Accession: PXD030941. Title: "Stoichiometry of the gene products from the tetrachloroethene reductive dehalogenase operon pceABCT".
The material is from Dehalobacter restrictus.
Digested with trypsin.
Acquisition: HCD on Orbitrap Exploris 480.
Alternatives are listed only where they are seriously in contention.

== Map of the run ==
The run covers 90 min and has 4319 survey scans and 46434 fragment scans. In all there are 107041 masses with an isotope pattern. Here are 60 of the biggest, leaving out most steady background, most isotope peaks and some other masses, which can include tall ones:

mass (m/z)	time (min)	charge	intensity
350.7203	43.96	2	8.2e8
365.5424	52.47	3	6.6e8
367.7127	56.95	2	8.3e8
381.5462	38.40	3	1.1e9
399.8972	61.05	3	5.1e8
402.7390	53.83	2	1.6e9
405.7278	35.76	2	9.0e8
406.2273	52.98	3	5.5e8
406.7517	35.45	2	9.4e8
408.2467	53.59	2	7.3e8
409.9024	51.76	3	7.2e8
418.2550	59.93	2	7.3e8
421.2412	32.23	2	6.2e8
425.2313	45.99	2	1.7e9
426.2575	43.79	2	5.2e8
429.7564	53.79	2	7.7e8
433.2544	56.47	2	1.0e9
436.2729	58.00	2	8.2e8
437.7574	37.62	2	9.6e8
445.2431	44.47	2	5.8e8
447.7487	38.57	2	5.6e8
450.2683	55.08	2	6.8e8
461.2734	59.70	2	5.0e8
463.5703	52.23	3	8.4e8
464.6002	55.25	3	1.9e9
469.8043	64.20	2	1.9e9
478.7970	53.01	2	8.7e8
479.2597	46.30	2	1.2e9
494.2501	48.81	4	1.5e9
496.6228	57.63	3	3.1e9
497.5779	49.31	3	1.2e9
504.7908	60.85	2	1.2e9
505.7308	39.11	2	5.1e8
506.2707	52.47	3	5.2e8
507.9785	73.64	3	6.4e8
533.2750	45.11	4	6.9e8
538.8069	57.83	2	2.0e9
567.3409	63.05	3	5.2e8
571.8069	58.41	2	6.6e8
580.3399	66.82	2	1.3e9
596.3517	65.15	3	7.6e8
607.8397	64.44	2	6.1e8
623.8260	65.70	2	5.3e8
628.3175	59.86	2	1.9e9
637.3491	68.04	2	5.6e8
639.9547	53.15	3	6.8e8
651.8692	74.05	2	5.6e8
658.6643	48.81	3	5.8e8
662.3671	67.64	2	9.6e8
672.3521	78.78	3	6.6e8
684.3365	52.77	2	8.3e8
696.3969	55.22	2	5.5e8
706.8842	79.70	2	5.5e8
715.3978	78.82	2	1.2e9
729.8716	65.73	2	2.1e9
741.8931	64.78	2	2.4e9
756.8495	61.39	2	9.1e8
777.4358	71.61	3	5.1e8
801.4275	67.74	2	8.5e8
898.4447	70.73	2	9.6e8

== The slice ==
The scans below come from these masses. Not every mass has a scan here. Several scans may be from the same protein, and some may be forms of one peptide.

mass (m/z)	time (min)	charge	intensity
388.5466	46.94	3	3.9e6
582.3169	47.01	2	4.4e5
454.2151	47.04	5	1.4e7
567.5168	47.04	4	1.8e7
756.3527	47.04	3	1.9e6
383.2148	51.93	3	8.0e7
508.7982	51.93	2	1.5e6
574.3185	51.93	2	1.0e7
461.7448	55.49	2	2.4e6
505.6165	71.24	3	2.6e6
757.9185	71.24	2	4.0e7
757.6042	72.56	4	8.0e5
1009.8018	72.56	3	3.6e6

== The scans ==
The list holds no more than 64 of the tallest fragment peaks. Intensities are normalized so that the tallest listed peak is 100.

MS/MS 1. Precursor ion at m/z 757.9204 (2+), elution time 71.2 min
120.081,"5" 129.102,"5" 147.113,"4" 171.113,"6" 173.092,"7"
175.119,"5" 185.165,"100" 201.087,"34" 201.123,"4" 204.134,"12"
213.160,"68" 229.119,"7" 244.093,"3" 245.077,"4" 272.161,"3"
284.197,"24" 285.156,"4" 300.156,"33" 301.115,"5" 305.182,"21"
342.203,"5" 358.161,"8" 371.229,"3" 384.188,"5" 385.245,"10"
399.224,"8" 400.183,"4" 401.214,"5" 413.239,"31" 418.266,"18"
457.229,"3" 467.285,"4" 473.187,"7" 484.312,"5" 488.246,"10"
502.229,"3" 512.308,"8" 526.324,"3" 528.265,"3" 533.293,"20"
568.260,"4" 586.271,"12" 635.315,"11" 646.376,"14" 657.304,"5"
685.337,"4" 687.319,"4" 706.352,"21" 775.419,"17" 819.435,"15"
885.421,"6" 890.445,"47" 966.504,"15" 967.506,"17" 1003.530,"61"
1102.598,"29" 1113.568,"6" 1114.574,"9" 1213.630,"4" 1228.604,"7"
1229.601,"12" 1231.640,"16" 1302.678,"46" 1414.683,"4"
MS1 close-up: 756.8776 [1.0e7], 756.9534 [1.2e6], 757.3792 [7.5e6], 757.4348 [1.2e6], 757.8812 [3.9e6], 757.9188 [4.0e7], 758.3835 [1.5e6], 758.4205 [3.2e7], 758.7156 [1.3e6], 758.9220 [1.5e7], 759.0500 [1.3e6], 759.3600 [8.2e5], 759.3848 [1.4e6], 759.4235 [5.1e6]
Best hit: LVAEVLDELDLTGK
How sure: 0.99
Protein: 2-oxoglutarate oxidoreductase (GQ588_09200, A0A857DIN1)
Assigned peaks:
185.165,a2
213.160,b2
1003.530,y9
890.445,y8
1302.678,y12
201.087,int AE
300.156,int VAE
413.239,b4
1102.598,y10
284.197,b3
305.182,y3
533.293,y5
418.266,y4
775.419,y7
1231.640,y11
646.376,y6
204.134,y2
385.245,a4
399.224,int VAEV
358.161,int LDE
512.308,b5
473.187,int DELD
173.092,int AE-CO
229.119,int EV
171.113,int VA
129.102,y1-H2O
484.312,a5
342.203,int EVL
245.077,int DE
1213.630,y11-H2O
201.123,int EV-CO
147.113,y1
272.161,int LTG
457.229,int EVLD
Likely co-fragmented peptide: VGQDFFLAFSPER, charge 2, m/z 756.88; its peaks: y1 175.119, b3 285.156, b4 400.183, y3 401.214, y4 488.246, y5 635.315, y6 706.352, y7 819.435, y8 966.504, y9 1113.568, y10 1228.604

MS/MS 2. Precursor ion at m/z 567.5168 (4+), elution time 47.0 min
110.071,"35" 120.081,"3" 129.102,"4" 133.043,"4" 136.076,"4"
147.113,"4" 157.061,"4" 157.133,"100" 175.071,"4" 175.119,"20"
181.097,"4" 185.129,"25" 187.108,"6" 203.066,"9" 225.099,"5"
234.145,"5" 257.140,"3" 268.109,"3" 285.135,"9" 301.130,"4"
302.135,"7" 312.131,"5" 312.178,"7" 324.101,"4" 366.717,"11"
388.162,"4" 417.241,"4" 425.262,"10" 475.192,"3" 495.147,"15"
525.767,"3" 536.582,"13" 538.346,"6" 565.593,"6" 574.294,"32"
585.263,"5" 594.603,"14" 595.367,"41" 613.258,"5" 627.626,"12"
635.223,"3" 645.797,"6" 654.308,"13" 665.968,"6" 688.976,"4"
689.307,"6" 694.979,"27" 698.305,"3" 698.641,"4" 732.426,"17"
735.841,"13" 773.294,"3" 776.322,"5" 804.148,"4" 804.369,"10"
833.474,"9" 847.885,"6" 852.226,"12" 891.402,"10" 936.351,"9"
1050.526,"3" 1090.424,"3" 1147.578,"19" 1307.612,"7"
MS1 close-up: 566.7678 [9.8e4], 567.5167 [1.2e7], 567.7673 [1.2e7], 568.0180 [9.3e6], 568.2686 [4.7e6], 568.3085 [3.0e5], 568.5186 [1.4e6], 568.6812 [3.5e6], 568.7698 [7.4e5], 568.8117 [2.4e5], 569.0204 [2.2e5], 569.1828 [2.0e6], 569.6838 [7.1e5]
Best hit: ALSDVSSHYC[Carbamidomethyl]PGC[Carbamidomethyl]THGIIHR
How sure: 0.99
Protein: 2-oxoglutarate oxidoreductase (GQ588_09200, A0A857DIN1)
Assigned peaks:
157.133,a2
595.367,y5
110.071,Imm-H
574.294,y10++
694.979,y18+++
185.129,b2
175.119,y1
1147.578,y10
732.426,y6
594.603,y15+++
654.308,y11++
536.582,y13+++
735.841,y12++
627.626,y16+++
366.717,y6++
804.369,y13++
891.402,y15++
425.262,y3
203.066,int SD
833.474,y7
312.178,y2
1307.612,y11
302.135,int SDV
665.968,y17+++
847.885,y14++
645.797,y11-NH3++
565.593,y14+++
538.346,y4
187.108,int VS
312.131,int SSH
225.099,int SH
136.076,Imm-Y
301.130,int HY
417.241,y7++
133.043,Imm-C(cam)
157.061,int SS-H2O
324.101,int YC[Carbamidomethyl]
175.071,int SS
388.162,int SHY
1050.526,y9
525.767,y9++
475.192,int SSHY

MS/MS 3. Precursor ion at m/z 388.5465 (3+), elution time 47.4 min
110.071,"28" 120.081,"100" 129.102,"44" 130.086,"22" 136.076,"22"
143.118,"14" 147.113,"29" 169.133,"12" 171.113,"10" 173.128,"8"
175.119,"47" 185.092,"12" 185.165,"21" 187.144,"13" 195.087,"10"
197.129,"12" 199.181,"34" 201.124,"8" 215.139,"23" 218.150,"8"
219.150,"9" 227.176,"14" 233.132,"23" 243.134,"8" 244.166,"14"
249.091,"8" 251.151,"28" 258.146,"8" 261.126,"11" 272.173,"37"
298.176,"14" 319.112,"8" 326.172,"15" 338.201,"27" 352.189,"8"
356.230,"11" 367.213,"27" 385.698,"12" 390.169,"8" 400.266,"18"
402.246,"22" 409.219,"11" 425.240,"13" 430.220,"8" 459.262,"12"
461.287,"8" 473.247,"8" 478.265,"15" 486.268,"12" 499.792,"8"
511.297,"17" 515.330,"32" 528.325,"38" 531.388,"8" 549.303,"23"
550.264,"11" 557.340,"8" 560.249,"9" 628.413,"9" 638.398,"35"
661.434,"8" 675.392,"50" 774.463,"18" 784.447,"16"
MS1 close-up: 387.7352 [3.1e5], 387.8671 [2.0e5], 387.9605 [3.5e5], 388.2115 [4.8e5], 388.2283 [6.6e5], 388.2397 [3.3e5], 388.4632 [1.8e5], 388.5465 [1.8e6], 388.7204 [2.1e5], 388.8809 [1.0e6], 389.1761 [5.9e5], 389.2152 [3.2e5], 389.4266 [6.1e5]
Best hit: M[Oxidation]EIVFQRPK
How sure: 0.99
Protein: 2-oxoglutarate oxidoreductase (GQ588_09200, A0A857DIN1)
Assigned peaks:
120.081,Imm-F
675.392,y5
129.102,y1-H2O
528.325,y4
147.113,y1
367.213,prec-CH4SO+++
338.201,y5++
130.086,y1-NH3
400.266,y3
774.463,y6
511.297,y4-NH3
326.172,b3-CH4SO
244.166,y2
425.240,b4-CH4SO
249.091,a2
390.169,b3
499.792,y8-H2O++

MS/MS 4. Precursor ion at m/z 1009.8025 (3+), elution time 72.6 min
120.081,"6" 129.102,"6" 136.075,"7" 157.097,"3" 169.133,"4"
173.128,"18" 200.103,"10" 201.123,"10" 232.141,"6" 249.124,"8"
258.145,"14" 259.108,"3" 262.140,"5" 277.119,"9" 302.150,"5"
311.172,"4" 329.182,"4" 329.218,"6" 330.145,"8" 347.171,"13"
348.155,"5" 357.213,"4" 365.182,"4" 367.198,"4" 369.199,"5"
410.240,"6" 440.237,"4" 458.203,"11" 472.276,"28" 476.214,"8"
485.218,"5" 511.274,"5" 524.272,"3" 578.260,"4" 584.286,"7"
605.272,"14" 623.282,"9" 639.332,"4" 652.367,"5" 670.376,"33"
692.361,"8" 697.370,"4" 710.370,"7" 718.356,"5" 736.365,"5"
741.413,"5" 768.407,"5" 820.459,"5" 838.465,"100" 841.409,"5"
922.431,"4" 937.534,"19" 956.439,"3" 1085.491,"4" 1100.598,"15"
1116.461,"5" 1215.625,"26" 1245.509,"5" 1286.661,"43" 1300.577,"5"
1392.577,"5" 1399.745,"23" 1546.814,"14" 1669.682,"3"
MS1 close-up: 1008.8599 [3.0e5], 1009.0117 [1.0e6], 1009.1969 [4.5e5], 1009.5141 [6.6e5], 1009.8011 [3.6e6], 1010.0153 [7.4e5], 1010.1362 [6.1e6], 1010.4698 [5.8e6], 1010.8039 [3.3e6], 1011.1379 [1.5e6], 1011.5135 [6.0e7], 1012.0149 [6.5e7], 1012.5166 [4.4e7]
Best hit: TVGVAPVGC[Carbamidomethyl]AVLAYNYFEC[Carbamidomethyl]DMAQAAHGR
How sure: 0.99
Protein: 2-oxoglutarate oxidoreductase (GQ588_09200, A0A857DIN1)
Assigned peaks:
173.128,a2
258.145,b3
347.171,y7-NH3++
201.123,b2
584.286,int PVGC[Carbamidomethyl]AV
710.370,y7
136.075,Imm-Y
329.218,a4
232.141,y2
120.081,Imm-F
410.240,b5-H2O
1245.509,y11
369.199,y3
1392.577,y12
485.218,int PVGC[Carbamidomethyl]A
1116.461,y10
511.274,y5
1300.577,y23++
440.237,y4
357.213,b4
639.332,y6
956.439,y9
1669.682,y14

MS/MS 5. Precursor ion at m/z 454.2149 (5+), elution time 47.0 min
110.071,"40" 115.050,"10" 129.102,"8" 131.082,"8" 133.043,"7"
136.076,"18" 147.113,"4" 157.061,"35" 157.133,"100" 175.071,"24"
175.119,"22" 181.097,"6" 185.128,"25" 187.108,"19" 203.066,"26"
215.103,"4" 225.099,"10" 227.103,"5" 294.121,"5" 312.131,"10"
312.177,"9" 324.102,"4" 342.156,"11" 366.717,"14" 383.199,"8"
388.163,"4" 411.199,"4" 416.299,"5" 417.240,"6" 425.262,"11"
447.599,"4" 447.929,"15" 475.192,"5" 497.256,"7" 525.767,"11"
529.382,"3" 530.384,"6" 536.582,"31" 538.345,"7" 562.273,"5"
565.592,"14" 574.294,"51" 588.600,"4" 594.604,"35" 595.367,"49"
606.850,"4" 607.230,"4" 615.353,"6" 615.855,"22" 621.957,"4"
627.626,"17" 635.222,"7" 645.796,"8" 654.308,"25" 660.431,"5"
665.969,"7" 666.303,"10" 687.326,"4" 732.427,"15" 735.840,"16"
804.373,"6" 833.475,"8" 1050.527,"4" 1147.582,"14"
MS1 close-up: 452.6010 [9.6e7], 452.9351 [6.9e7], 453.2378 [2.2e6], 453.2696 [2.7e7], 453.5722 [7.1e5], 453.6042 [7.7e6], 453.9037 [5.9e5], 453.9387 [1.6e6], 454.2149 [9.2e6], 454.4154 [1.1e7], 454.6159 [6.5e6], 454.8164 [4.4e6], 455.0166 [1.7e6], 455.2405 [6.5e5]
Same neutral mass as scan 2, at another charge and at about the same time. The peaks in common include that scan's y11++, y12++, y13++, y13+++, y14+++, y15+++, y16+++ and y17+++.
Best hit: ALSDVSSHYC[Carbamidomethyl]PGC[Carbamidomethyl]THGIIHR
How sure: 0.99
Protein: 2-oxoglutarate oxidoreductase (GQ588_09200, A0A857DIN1)
Assigned peaks:
157.133,a2
574.294,y10++
595.367,y5
110.071,Imm-H
594.604,y15+++
157.061,int SS-H2O
536.582,y13+++
203.066,int SD
654.308,y11++
185.128,b2
175.071,int SS
175.119,y1
187.108,int VS
136.076,Imm-Y
627.626,y16+++
735.840,y12++
732.427,y6
1147.582,y10
565.592,y14+++
366.717,y6++
425.262,y3
525.767,y9++
666.303,y17+++ isotope
225.099,int SH
312.131,int SSH
312.177,y2
645.796,y11-NH3++
833.475,y7
383.199,y10+++
133.043,Imm-C(cam)
665.969,y17+++
538.345,y4
497.256,y8++
417.240,y7++
804.373,y13++
475.192,int SSHY
294.121,int SSH-H2O
215.103,int DV
324.102,int YC[Carbamidomethyl]
388.163,int SHY
411.199,int VSSH
1050.527,y9

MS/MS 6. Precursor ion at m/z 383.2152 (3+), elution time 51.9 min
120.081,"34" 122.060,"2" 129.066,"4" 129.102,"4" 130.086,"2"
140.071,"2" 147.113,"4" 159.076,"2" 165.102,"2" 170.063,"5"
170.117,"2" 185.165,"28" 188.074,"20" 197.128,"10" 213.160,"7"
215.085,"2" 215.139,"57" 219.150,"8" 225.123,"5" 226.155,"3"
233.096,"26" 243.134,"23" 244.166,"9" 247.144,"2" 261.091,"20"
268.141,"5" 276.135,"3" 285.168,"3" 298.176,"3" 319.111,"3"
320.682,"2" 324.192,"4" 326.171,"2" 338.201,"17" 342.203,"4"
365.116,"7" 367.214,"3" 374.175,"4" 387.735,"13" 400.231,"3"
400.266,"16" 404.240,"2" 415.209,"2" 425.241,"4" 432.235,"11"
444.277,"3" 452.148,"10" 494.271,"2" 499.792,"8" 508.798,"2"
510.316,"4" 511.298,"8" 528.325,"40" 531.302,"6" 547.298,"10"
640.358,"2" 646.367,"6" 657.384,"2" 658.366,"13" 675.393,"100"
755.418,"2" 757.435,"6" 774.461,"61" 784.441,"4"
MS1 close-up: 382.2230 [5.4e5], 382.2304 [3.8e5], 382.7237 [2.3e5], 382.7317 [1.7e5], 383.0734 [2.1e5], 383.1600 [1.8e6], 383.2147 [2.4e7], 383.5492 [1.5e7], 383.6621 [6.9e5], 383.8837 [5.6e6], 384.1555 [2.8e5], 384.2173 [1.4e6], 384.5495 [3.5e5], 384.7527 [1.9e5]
Against scan 3, this peptide measures about 15.99 Da lighter. Shared peaks include that scan's y1, y2, y3, y4, y5, y5++ and y6. Moved by the same mass: that scan's b3 to 374.175.
Best hit: MEIVFQRPK
How sure: 0.99
Protein: 2-oxoglutarate oxidoreductase (GQ588_09200, A0A857DIN1)
Assigned peaks:
675.393,y5
774.461,y6
215.139,int EI-CO
528.325,y4
120.081,Imm-F
185.165,int IV-CO
233.096,a2
243.134,int EI
261.091,b2
338.201,y5++
400.266,y3
387.735,y6++
658.366,y5-NH3
432.235,int FQR
244.166,y2
219.150,int VF-CO
511.298,y4-NH3
499.792,y8-H2O++
213.160,int IV
757.435,y6-NH3
531.302,int VFQR
225.123,int EI-H2O
129.102,y1-H2O
147.113,y1
374.175,b3
510.316,y4-H2O
324.192,int EIV-H2O
342.203,int EIV
444.277,y7++
285.168,int QR
226.155,y2-H2O
276.135,int FQ
247.144,int VF
508.798,y8++
130.086,y1-NH3

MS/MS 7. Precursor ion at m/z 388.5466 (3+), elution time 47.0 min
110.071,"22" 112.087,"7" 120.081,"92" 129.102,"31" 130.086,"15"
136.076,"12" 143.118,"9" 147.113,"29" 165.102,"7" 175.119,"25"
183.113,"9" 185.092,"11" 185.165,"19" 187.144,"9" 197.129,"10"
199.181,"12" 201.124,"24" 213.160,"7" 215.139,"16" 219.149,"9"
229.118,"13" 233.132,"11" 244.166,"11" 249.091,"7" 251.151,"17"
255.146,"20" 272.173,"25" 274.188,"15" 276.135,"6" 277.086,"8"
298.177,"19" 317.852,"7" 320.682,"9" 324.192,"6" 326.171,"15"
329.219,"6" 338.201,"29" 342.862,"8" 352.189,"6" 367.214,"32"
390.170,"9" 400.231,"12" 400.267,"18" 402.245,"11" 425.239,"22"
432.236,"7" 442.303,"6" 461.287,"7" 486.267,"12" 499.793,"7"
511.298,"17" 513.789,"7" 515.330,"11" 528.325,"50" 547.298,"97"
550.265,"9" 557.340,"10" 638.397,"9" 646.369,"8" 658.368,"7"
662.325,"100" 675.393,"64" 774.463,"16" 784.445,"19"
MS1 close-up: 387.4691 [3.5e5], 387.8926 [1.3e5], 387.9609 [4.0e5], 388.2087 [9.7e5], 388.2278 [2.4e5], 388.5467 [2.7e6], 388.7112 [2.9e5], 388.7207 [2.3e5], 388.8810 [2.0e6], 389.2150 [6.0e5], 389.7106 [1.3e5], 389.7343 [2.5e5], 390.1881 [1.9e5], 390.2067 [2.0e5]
Same precursor as scan 3 and at about the same time. Recurring here: scan 3's b3, y1, y2, y3, y4, y5, y5++ and y6.
Best hit: M[Oxidation]EIVFQRPK
How sure: 0.99
Protein: 2-oxoglutarate oxidoreductase (GQ588_09200, A0A857DIN1)
Assigned peaks:
120.081,Imm-F
675.393,y5
528.325,y4
367.214,prec-CH4SO+++
129.102,y1-H2O
338.201,y5++
147.113,y1
425.239,b4-CH4SO
400.267,y3
511.298,y4-NH3
774.463,y6
326.171,b3-CH4SO
130.086,y1-NH3
244.166,y2
390.170,b3
277.086,b2
658.368,y5-NH3
249.091,a2
432.236,int FQR
499.793,y8-H2O++
112.087,Imm-R-NH3

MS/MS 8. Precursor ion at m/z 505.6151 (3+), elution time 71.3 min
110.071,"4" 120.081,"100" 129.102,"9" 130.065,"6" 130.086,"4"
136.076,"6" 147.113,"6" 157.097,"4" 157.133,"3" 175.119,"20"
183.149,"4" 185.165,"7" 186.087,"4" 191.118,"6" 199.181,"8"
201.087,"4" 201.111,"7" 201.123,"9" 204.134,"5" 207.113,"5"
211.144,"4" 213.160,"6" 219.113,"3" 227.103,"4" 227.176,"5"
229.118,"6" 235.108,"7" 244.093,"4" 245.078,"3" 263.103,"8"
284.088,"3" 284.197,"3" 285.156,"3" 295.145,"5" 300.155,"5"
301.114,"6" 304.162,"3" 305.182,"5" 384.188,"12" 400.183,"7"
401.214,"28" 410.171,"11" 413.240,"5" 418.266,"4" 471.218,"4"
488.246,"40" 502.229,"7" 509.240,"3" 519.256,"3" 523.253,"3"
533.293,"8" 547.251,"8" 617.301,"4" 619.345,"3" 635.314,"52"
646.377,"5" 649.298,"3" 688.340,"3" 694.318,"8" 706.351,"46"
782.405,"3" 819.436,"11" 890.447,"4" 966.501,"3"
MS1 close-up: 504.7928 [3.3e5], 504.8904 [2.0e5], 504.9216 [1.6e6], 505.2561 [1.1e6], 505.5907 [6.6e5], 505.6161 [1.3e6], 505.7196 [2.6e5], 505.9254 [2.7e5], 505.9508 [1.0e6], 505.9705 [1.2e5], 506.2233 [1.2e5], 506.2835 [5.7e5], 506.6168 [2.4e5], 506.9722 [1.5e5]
Same neutral mass as scan 1, in a different charge state and at about the same time. The peaks in common include scan 1's b4, y1, y2, y3, y4, y5, y6 and y8.
Best hit: LVAEVLDELDLTGK
How sure: 0.90
Protein: 2-oxoglutarate oxidoreductase (GQ588_09200, A0A857DIN1)
Assigned peaks:
201.123,y4-NH3++
129.102,y1-H2O
533.293,y5
185.165,a2
147.113,y1
213.160,b2
204.134,y2
305.182,y3
413.240,b4
646.377,y6
890.447,y8
130.086,y1-NH3
418.266,y4
284.197,b3
Likely co-fragmented peptide: VGQDFFLAFSPER, charge 3, m/z 504.92; its peaks: b2 157.097, y1 175.119, b3 285.156, y2 304.162, b4 400.183, y3 401.214, y4 488.246, b5 547.251, y5 635.314, b6 694.318, y6 706.351, y7 819.436, y8 966.501

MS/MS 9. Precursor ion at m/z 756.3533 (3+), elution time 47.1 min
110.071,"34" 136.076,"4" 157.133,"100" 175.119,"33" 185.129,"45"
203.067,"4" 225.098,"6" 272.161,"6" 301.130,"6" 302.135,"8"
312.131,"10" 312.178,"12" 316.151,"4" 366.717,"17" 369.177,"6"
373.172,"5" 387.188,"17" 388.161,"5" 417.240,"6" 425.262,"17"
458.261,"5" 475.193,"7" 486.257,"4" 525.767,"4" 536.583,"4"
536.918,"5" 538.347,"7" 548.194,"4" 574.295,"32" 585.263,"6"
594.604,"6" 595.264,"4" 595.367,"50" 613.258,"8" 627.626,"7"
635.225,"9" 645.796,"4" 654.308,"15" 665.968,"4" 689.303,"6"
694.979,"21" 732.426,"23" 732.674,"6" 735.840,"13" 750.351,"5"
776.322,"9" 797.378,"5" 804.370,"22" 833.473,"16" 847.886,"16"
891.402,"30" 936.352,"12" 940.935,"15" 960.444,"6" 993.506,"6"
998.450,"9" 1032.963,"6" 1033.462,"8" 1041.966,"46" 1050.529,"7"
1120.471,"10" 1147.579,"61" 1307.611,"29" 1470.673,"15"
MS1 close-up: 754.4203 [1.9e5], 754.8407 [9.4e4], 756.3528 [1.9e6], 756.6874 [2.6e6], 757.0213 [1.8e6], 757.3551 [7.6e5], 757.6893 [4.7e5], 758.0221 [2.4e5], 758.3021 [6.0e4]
Same neutral mass as scan 2, at another charge and at about the same time. Shared peaks include that scan's y11, y11++, y12++, y13++, y14++, y15++, y17+++ and y18+++.
Best hit: ALSDVSSHYC[Carbamidomethyl]PGC[Carbamidomethyl]THGIIHR
How sure: 0.99
Protein: 2-oxoglutarate oxidoreductase (GQ588_09200, A0A857DIN1)
Assigned peaks:
157.133,a2
1147.579,y10
595.367,y5
1041.966,y18++
185.129,b2
110.071,Imm-H
175.119,y1
574.295,y10++
891.402,y15++
1307.611,y11
732.426,y6
804.370,y13++
694.979,y18+++
366.717,y6++
387.188,b4
425.262,y3
833.473,y7
847.886,y14++
940.935,y16++
654.308,y11++
1470.673,y12
735.840,y12++
312.178,y2
1120.471,b10
312.131,int SSH
998.450,y17++
1033.462,y18-NH3++
302.135,int SDV
1050.529,y9
538.347,y4
475.193,int SSHY
369.177,b4-H2O
732.674,y19+++
272.161,b3
301.130,int HY
225.098,int SH
993.506,y8
417.240,y7++
1032.963,y18-H2O++
960.444,b9
458.261,a5
797.378,b8
750.351,prec-H2O+++
388.161,int SHY
486.257,b5
316.151,int LSD
525.767,y9++
645.796,y11-NH3++
203.067,int SD
136.076,Imm-Y
665.968,y17+++
548.194,int SHYC[Carbamidomethyl]

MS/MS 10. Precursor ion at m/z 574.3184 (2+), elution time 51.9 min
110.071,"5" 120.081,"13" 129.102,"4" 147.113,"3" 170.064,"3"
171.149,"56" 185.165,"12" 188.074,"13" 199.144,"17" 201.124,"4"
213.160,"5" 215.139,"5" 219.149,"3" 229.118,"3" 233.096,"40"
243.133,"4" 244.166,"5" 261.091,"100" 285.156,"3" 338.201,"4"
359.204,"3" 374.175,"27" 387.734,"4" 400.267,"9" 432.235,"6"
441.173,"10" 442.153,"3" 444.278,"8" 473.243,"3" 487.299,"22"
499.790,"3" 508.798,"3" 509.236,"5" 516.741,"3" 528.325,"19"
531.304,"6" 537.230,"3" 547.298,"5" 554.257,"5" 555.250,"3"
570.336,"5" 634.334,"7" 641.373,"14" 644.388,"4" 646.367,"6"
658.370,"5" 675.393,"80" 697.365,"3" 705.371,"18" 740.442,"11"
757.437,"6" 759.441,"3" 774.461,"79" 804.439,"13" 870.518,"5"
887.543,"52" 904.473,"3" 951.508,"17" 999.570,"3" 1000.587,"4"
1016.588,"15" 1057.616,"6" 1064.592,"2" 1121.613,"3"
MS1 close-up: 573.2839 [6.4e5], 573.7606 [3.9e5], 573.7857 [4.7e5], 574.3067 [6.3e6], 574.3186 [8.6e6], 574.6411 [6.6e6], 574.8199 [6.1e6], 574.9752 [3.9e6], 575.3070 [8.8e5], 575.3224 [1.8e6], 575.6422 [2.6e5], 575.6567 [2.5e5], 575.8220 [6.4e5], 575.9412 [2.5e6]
Same neutral mass as scan 6, in a different charge state and at about the same time. The peaks in common include that scan's y3, y4, y5, y5++, y6, y6++, y7++ and y8++.
Best hit: MEIVFQRPK
How sure: 0.99
Protein: 2-oxoglutarate oxidoreductase (GQ588_09200, A0A857DIN1)
Assigned peaks:
261.091,b2
675.393,y5
774.461,y6
887.543,y7
233.096,a2
374.175,b3
528.325,y4
1016.588,y8
120.081,Imm-F
185.165,int IV-CO
400.267,y3
444.278,y7++
531.304,int VFQR
432.235,int FQR
757.437,y6-NH3
658.370,y5-NH3
213.160,int IV
870.518,y7-NH3
244.166,y2
215.139,int EI-CO
129.102,y1-H2O
338.201,y5++
387.734,y6++
243.133,int EI
147.113,y1
904.473,b7
473.243,b4
999.570,y8-NH3
508.798,y8++
499.790,y8-H2O++
Likely co-fragmented peptide: VVEGTNGLFVAM[Oxidation]PSRK, charge 3, m/z 574.31; its peaks: b2 199.144, y4 487.299, y5 634.334, y6 705.371, y7 804.439, y8 951.508, y9 1064.592, y10 1121.613

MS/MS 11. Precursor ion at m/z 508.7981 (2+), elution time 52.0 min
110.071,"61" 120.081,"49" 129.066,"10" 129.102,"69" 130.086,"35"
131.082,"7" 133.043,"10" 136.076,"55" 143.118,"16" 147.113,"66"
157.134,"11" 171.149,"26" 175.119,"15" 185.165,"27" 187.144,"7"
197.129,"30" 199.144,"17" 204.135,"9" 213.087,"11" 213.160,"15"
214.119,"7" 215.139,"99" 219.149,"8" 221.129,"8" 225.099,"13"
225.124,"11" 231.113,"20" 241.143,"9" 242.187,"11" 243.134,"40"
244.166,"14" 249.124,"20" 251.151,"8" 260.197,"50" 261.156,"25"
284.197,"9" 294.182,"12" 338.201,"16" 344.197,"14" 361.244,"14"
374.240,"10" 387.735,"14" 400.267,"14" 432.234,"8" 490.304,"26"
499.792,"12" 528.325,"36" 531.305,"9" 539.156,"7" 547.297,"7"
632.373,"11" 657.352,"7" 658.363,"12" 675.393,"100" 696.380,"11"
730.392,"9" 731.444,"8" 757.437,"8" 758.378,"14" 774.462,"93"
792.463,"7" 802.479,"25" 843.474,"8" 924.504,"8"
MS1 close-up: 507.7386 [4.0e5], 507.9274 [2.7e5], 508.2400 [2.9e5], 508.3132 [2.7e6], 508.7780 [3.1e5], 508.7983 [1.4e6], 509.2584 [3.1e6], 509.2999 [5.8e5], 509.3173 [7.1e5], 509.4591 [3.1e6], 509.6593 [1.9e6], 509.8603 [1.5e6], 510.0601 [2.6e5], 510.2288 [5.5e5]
Relative to scan 10, this peptide measures about 131.04 Da lighter. Recurring here: scan 10's y1, y2, y3, y4, y5, y5++, y6 and y6++. Moved by the same mass: that scan's b3 to 243.134 (b2 here).
Best hit: EIVFQRPK
How sure: 0.98
Protein: 2-oxoglutarate oxidoreductase (GQ588_09200, A0A857DIN1)
Assigned peaks:
675.393,y5
215.139,a2
774.462,y6
129.102,y1-H2O
147.113,y1
120.081,Imm-F
243.134,b2
528.325,y4
130.086,y1-NH3
185.165,int IV-CO
338.201,y5++
213.160,int IV
400.267,y3
244.166,y2
387.735,y6++
658.363,y5-NH3
499.792,prec-H2O++
225.124,b2-H2O
531.305,int VFQR
432.234,int FQR
757.437,y6-NH3

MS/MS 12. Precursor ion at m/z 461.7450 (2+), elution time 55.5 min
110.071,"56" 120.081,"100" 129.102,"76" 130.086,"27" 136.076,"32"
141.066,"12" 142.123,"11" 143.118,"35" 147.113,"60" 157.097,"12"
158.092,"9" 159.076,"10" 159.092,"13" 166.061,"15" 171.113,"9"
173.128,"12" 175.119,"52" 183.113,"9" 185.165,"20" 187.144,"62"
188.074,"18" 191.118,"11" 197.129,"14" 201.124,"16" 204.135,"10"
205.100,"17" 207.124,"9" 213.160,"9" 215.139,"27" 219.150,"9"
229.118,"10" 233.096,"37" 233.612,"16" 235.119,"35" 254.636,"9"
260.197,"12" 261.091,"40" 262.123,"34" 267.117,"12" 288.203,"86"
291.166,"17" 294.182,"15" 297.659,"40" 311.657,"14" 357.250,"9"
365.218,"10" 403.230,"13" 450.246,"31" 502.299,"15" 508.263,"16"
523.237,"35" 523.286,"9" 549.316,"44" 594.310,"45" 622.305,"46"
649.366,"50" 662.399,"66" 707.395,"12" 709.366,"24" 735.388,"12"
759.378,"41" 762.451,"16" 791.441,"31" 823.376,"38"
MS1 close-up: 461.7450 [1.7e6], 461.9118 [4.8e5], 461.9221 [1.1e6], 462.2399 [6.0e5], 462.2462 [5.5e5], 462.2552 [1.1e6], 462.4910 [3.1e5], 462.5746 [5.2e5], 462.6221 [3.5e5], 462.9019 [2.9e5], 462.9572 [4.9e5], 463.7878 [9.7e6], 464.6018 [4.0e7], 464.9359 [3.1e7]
Against scan 10, the neutral mass is about 225.15 Da lighter. The peaks in common include scan 10's b2. Moved by the same mass: that scan's y3 to 175.119 (y1 here), y5 to 450.246 (y3 here), y6 to 549.316 (y4 here), y7 to 662.399 (y5 here), y8 to 791.441 (y6 here).
Best hit: MEIVFQR
How sure: 0.99
Protein: 2-oxoglutarate oxidoreductase (GQ588_09200, A0A857DIN1)
Assigned peaks:
120.081,Imm-F
662.399,y5
175.119,y1
549.316,y4
261.091,b2
233.096,a2
791.441,y6
450.246,y3
158.092,y1-NH3

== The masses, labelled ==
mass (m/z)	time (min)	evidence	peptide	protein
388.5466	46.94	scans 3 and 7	M[Oxidation]EIVFQRPK	2-oxoglutarate oxidoreductase (A0A857DIN1)
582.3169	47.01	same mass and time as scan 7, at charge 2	M[Oxidation]EIVFQRPK	2-oxoglutarate oxidoreductase (A0A857DIN1)
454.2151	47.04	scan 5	ALSDVSSHYC[Carbamidomethyl]PGC[Carbamidomethyl]THGIIHR	2-oxoglutarate oxidoreductase (A0A857DIN1)
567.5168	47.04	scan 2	ALSDVSSHYC[Carbamidomethyl]PGC[Carbamidomethyl]THGIIHR	2-oxoglutarate oxidoreductase (A0A857DIN1)
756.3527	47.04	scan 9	ALSDVSSHYC[Carbamidomethyl]PGC[Carbamidomethyl]THGIIHR	2-oxoglutarate oxidoreductase (A0A857DIN1)
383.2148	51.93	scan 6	MEIVFQRPK	2-oxoglutarate oxidoreductase (A0A857DIN1)
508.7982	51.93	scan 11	EIVFQRPK	2-oxoglutarate oxidoreductase (A0A857DIN1)
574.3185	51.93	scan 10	MEIVFQRPK	2-oxoglutarate oxidoreductase (A0A857DIN1)
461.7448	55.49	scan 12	MEIVFQR	2-oxoglutarate oxidoreductase (A0A857DIN1)
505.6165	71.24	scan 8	LVAEVLDELDLTGK	2-oxoglutarate oxidoreductase (A0A857DIN1)
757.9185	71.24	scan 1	LVAEVLDELDLTGK	2-oxoglutarate oxidoreductase (A0A857DIN1)
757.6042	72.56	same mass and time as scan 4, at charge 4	TVGVAPVGC[Carbamidomethyl]AVLAYNYFEC[Carbamidomethyl]DMAQAAHGR	2-oxoglutarate oxidoreductase (A0A857DIN1)
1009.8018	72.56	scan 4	TVGVAPVGC[Carbamidomethyl]AVLAYNYFEC[Carbamidomethyl]DMAQAAHGR	2-oxoglutarate oxidoreductase (A0A857DIN1)

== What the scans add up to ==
- Scans 1, 2, 3, 4, 5, 6, 7, 8, 9, 10, 11 and 12: 6 peptides of 2-oxoglutarate oxidoreductase (GQ588_09200, A0A857DIN1). These scans cover residues 1-71 of its 247 residues.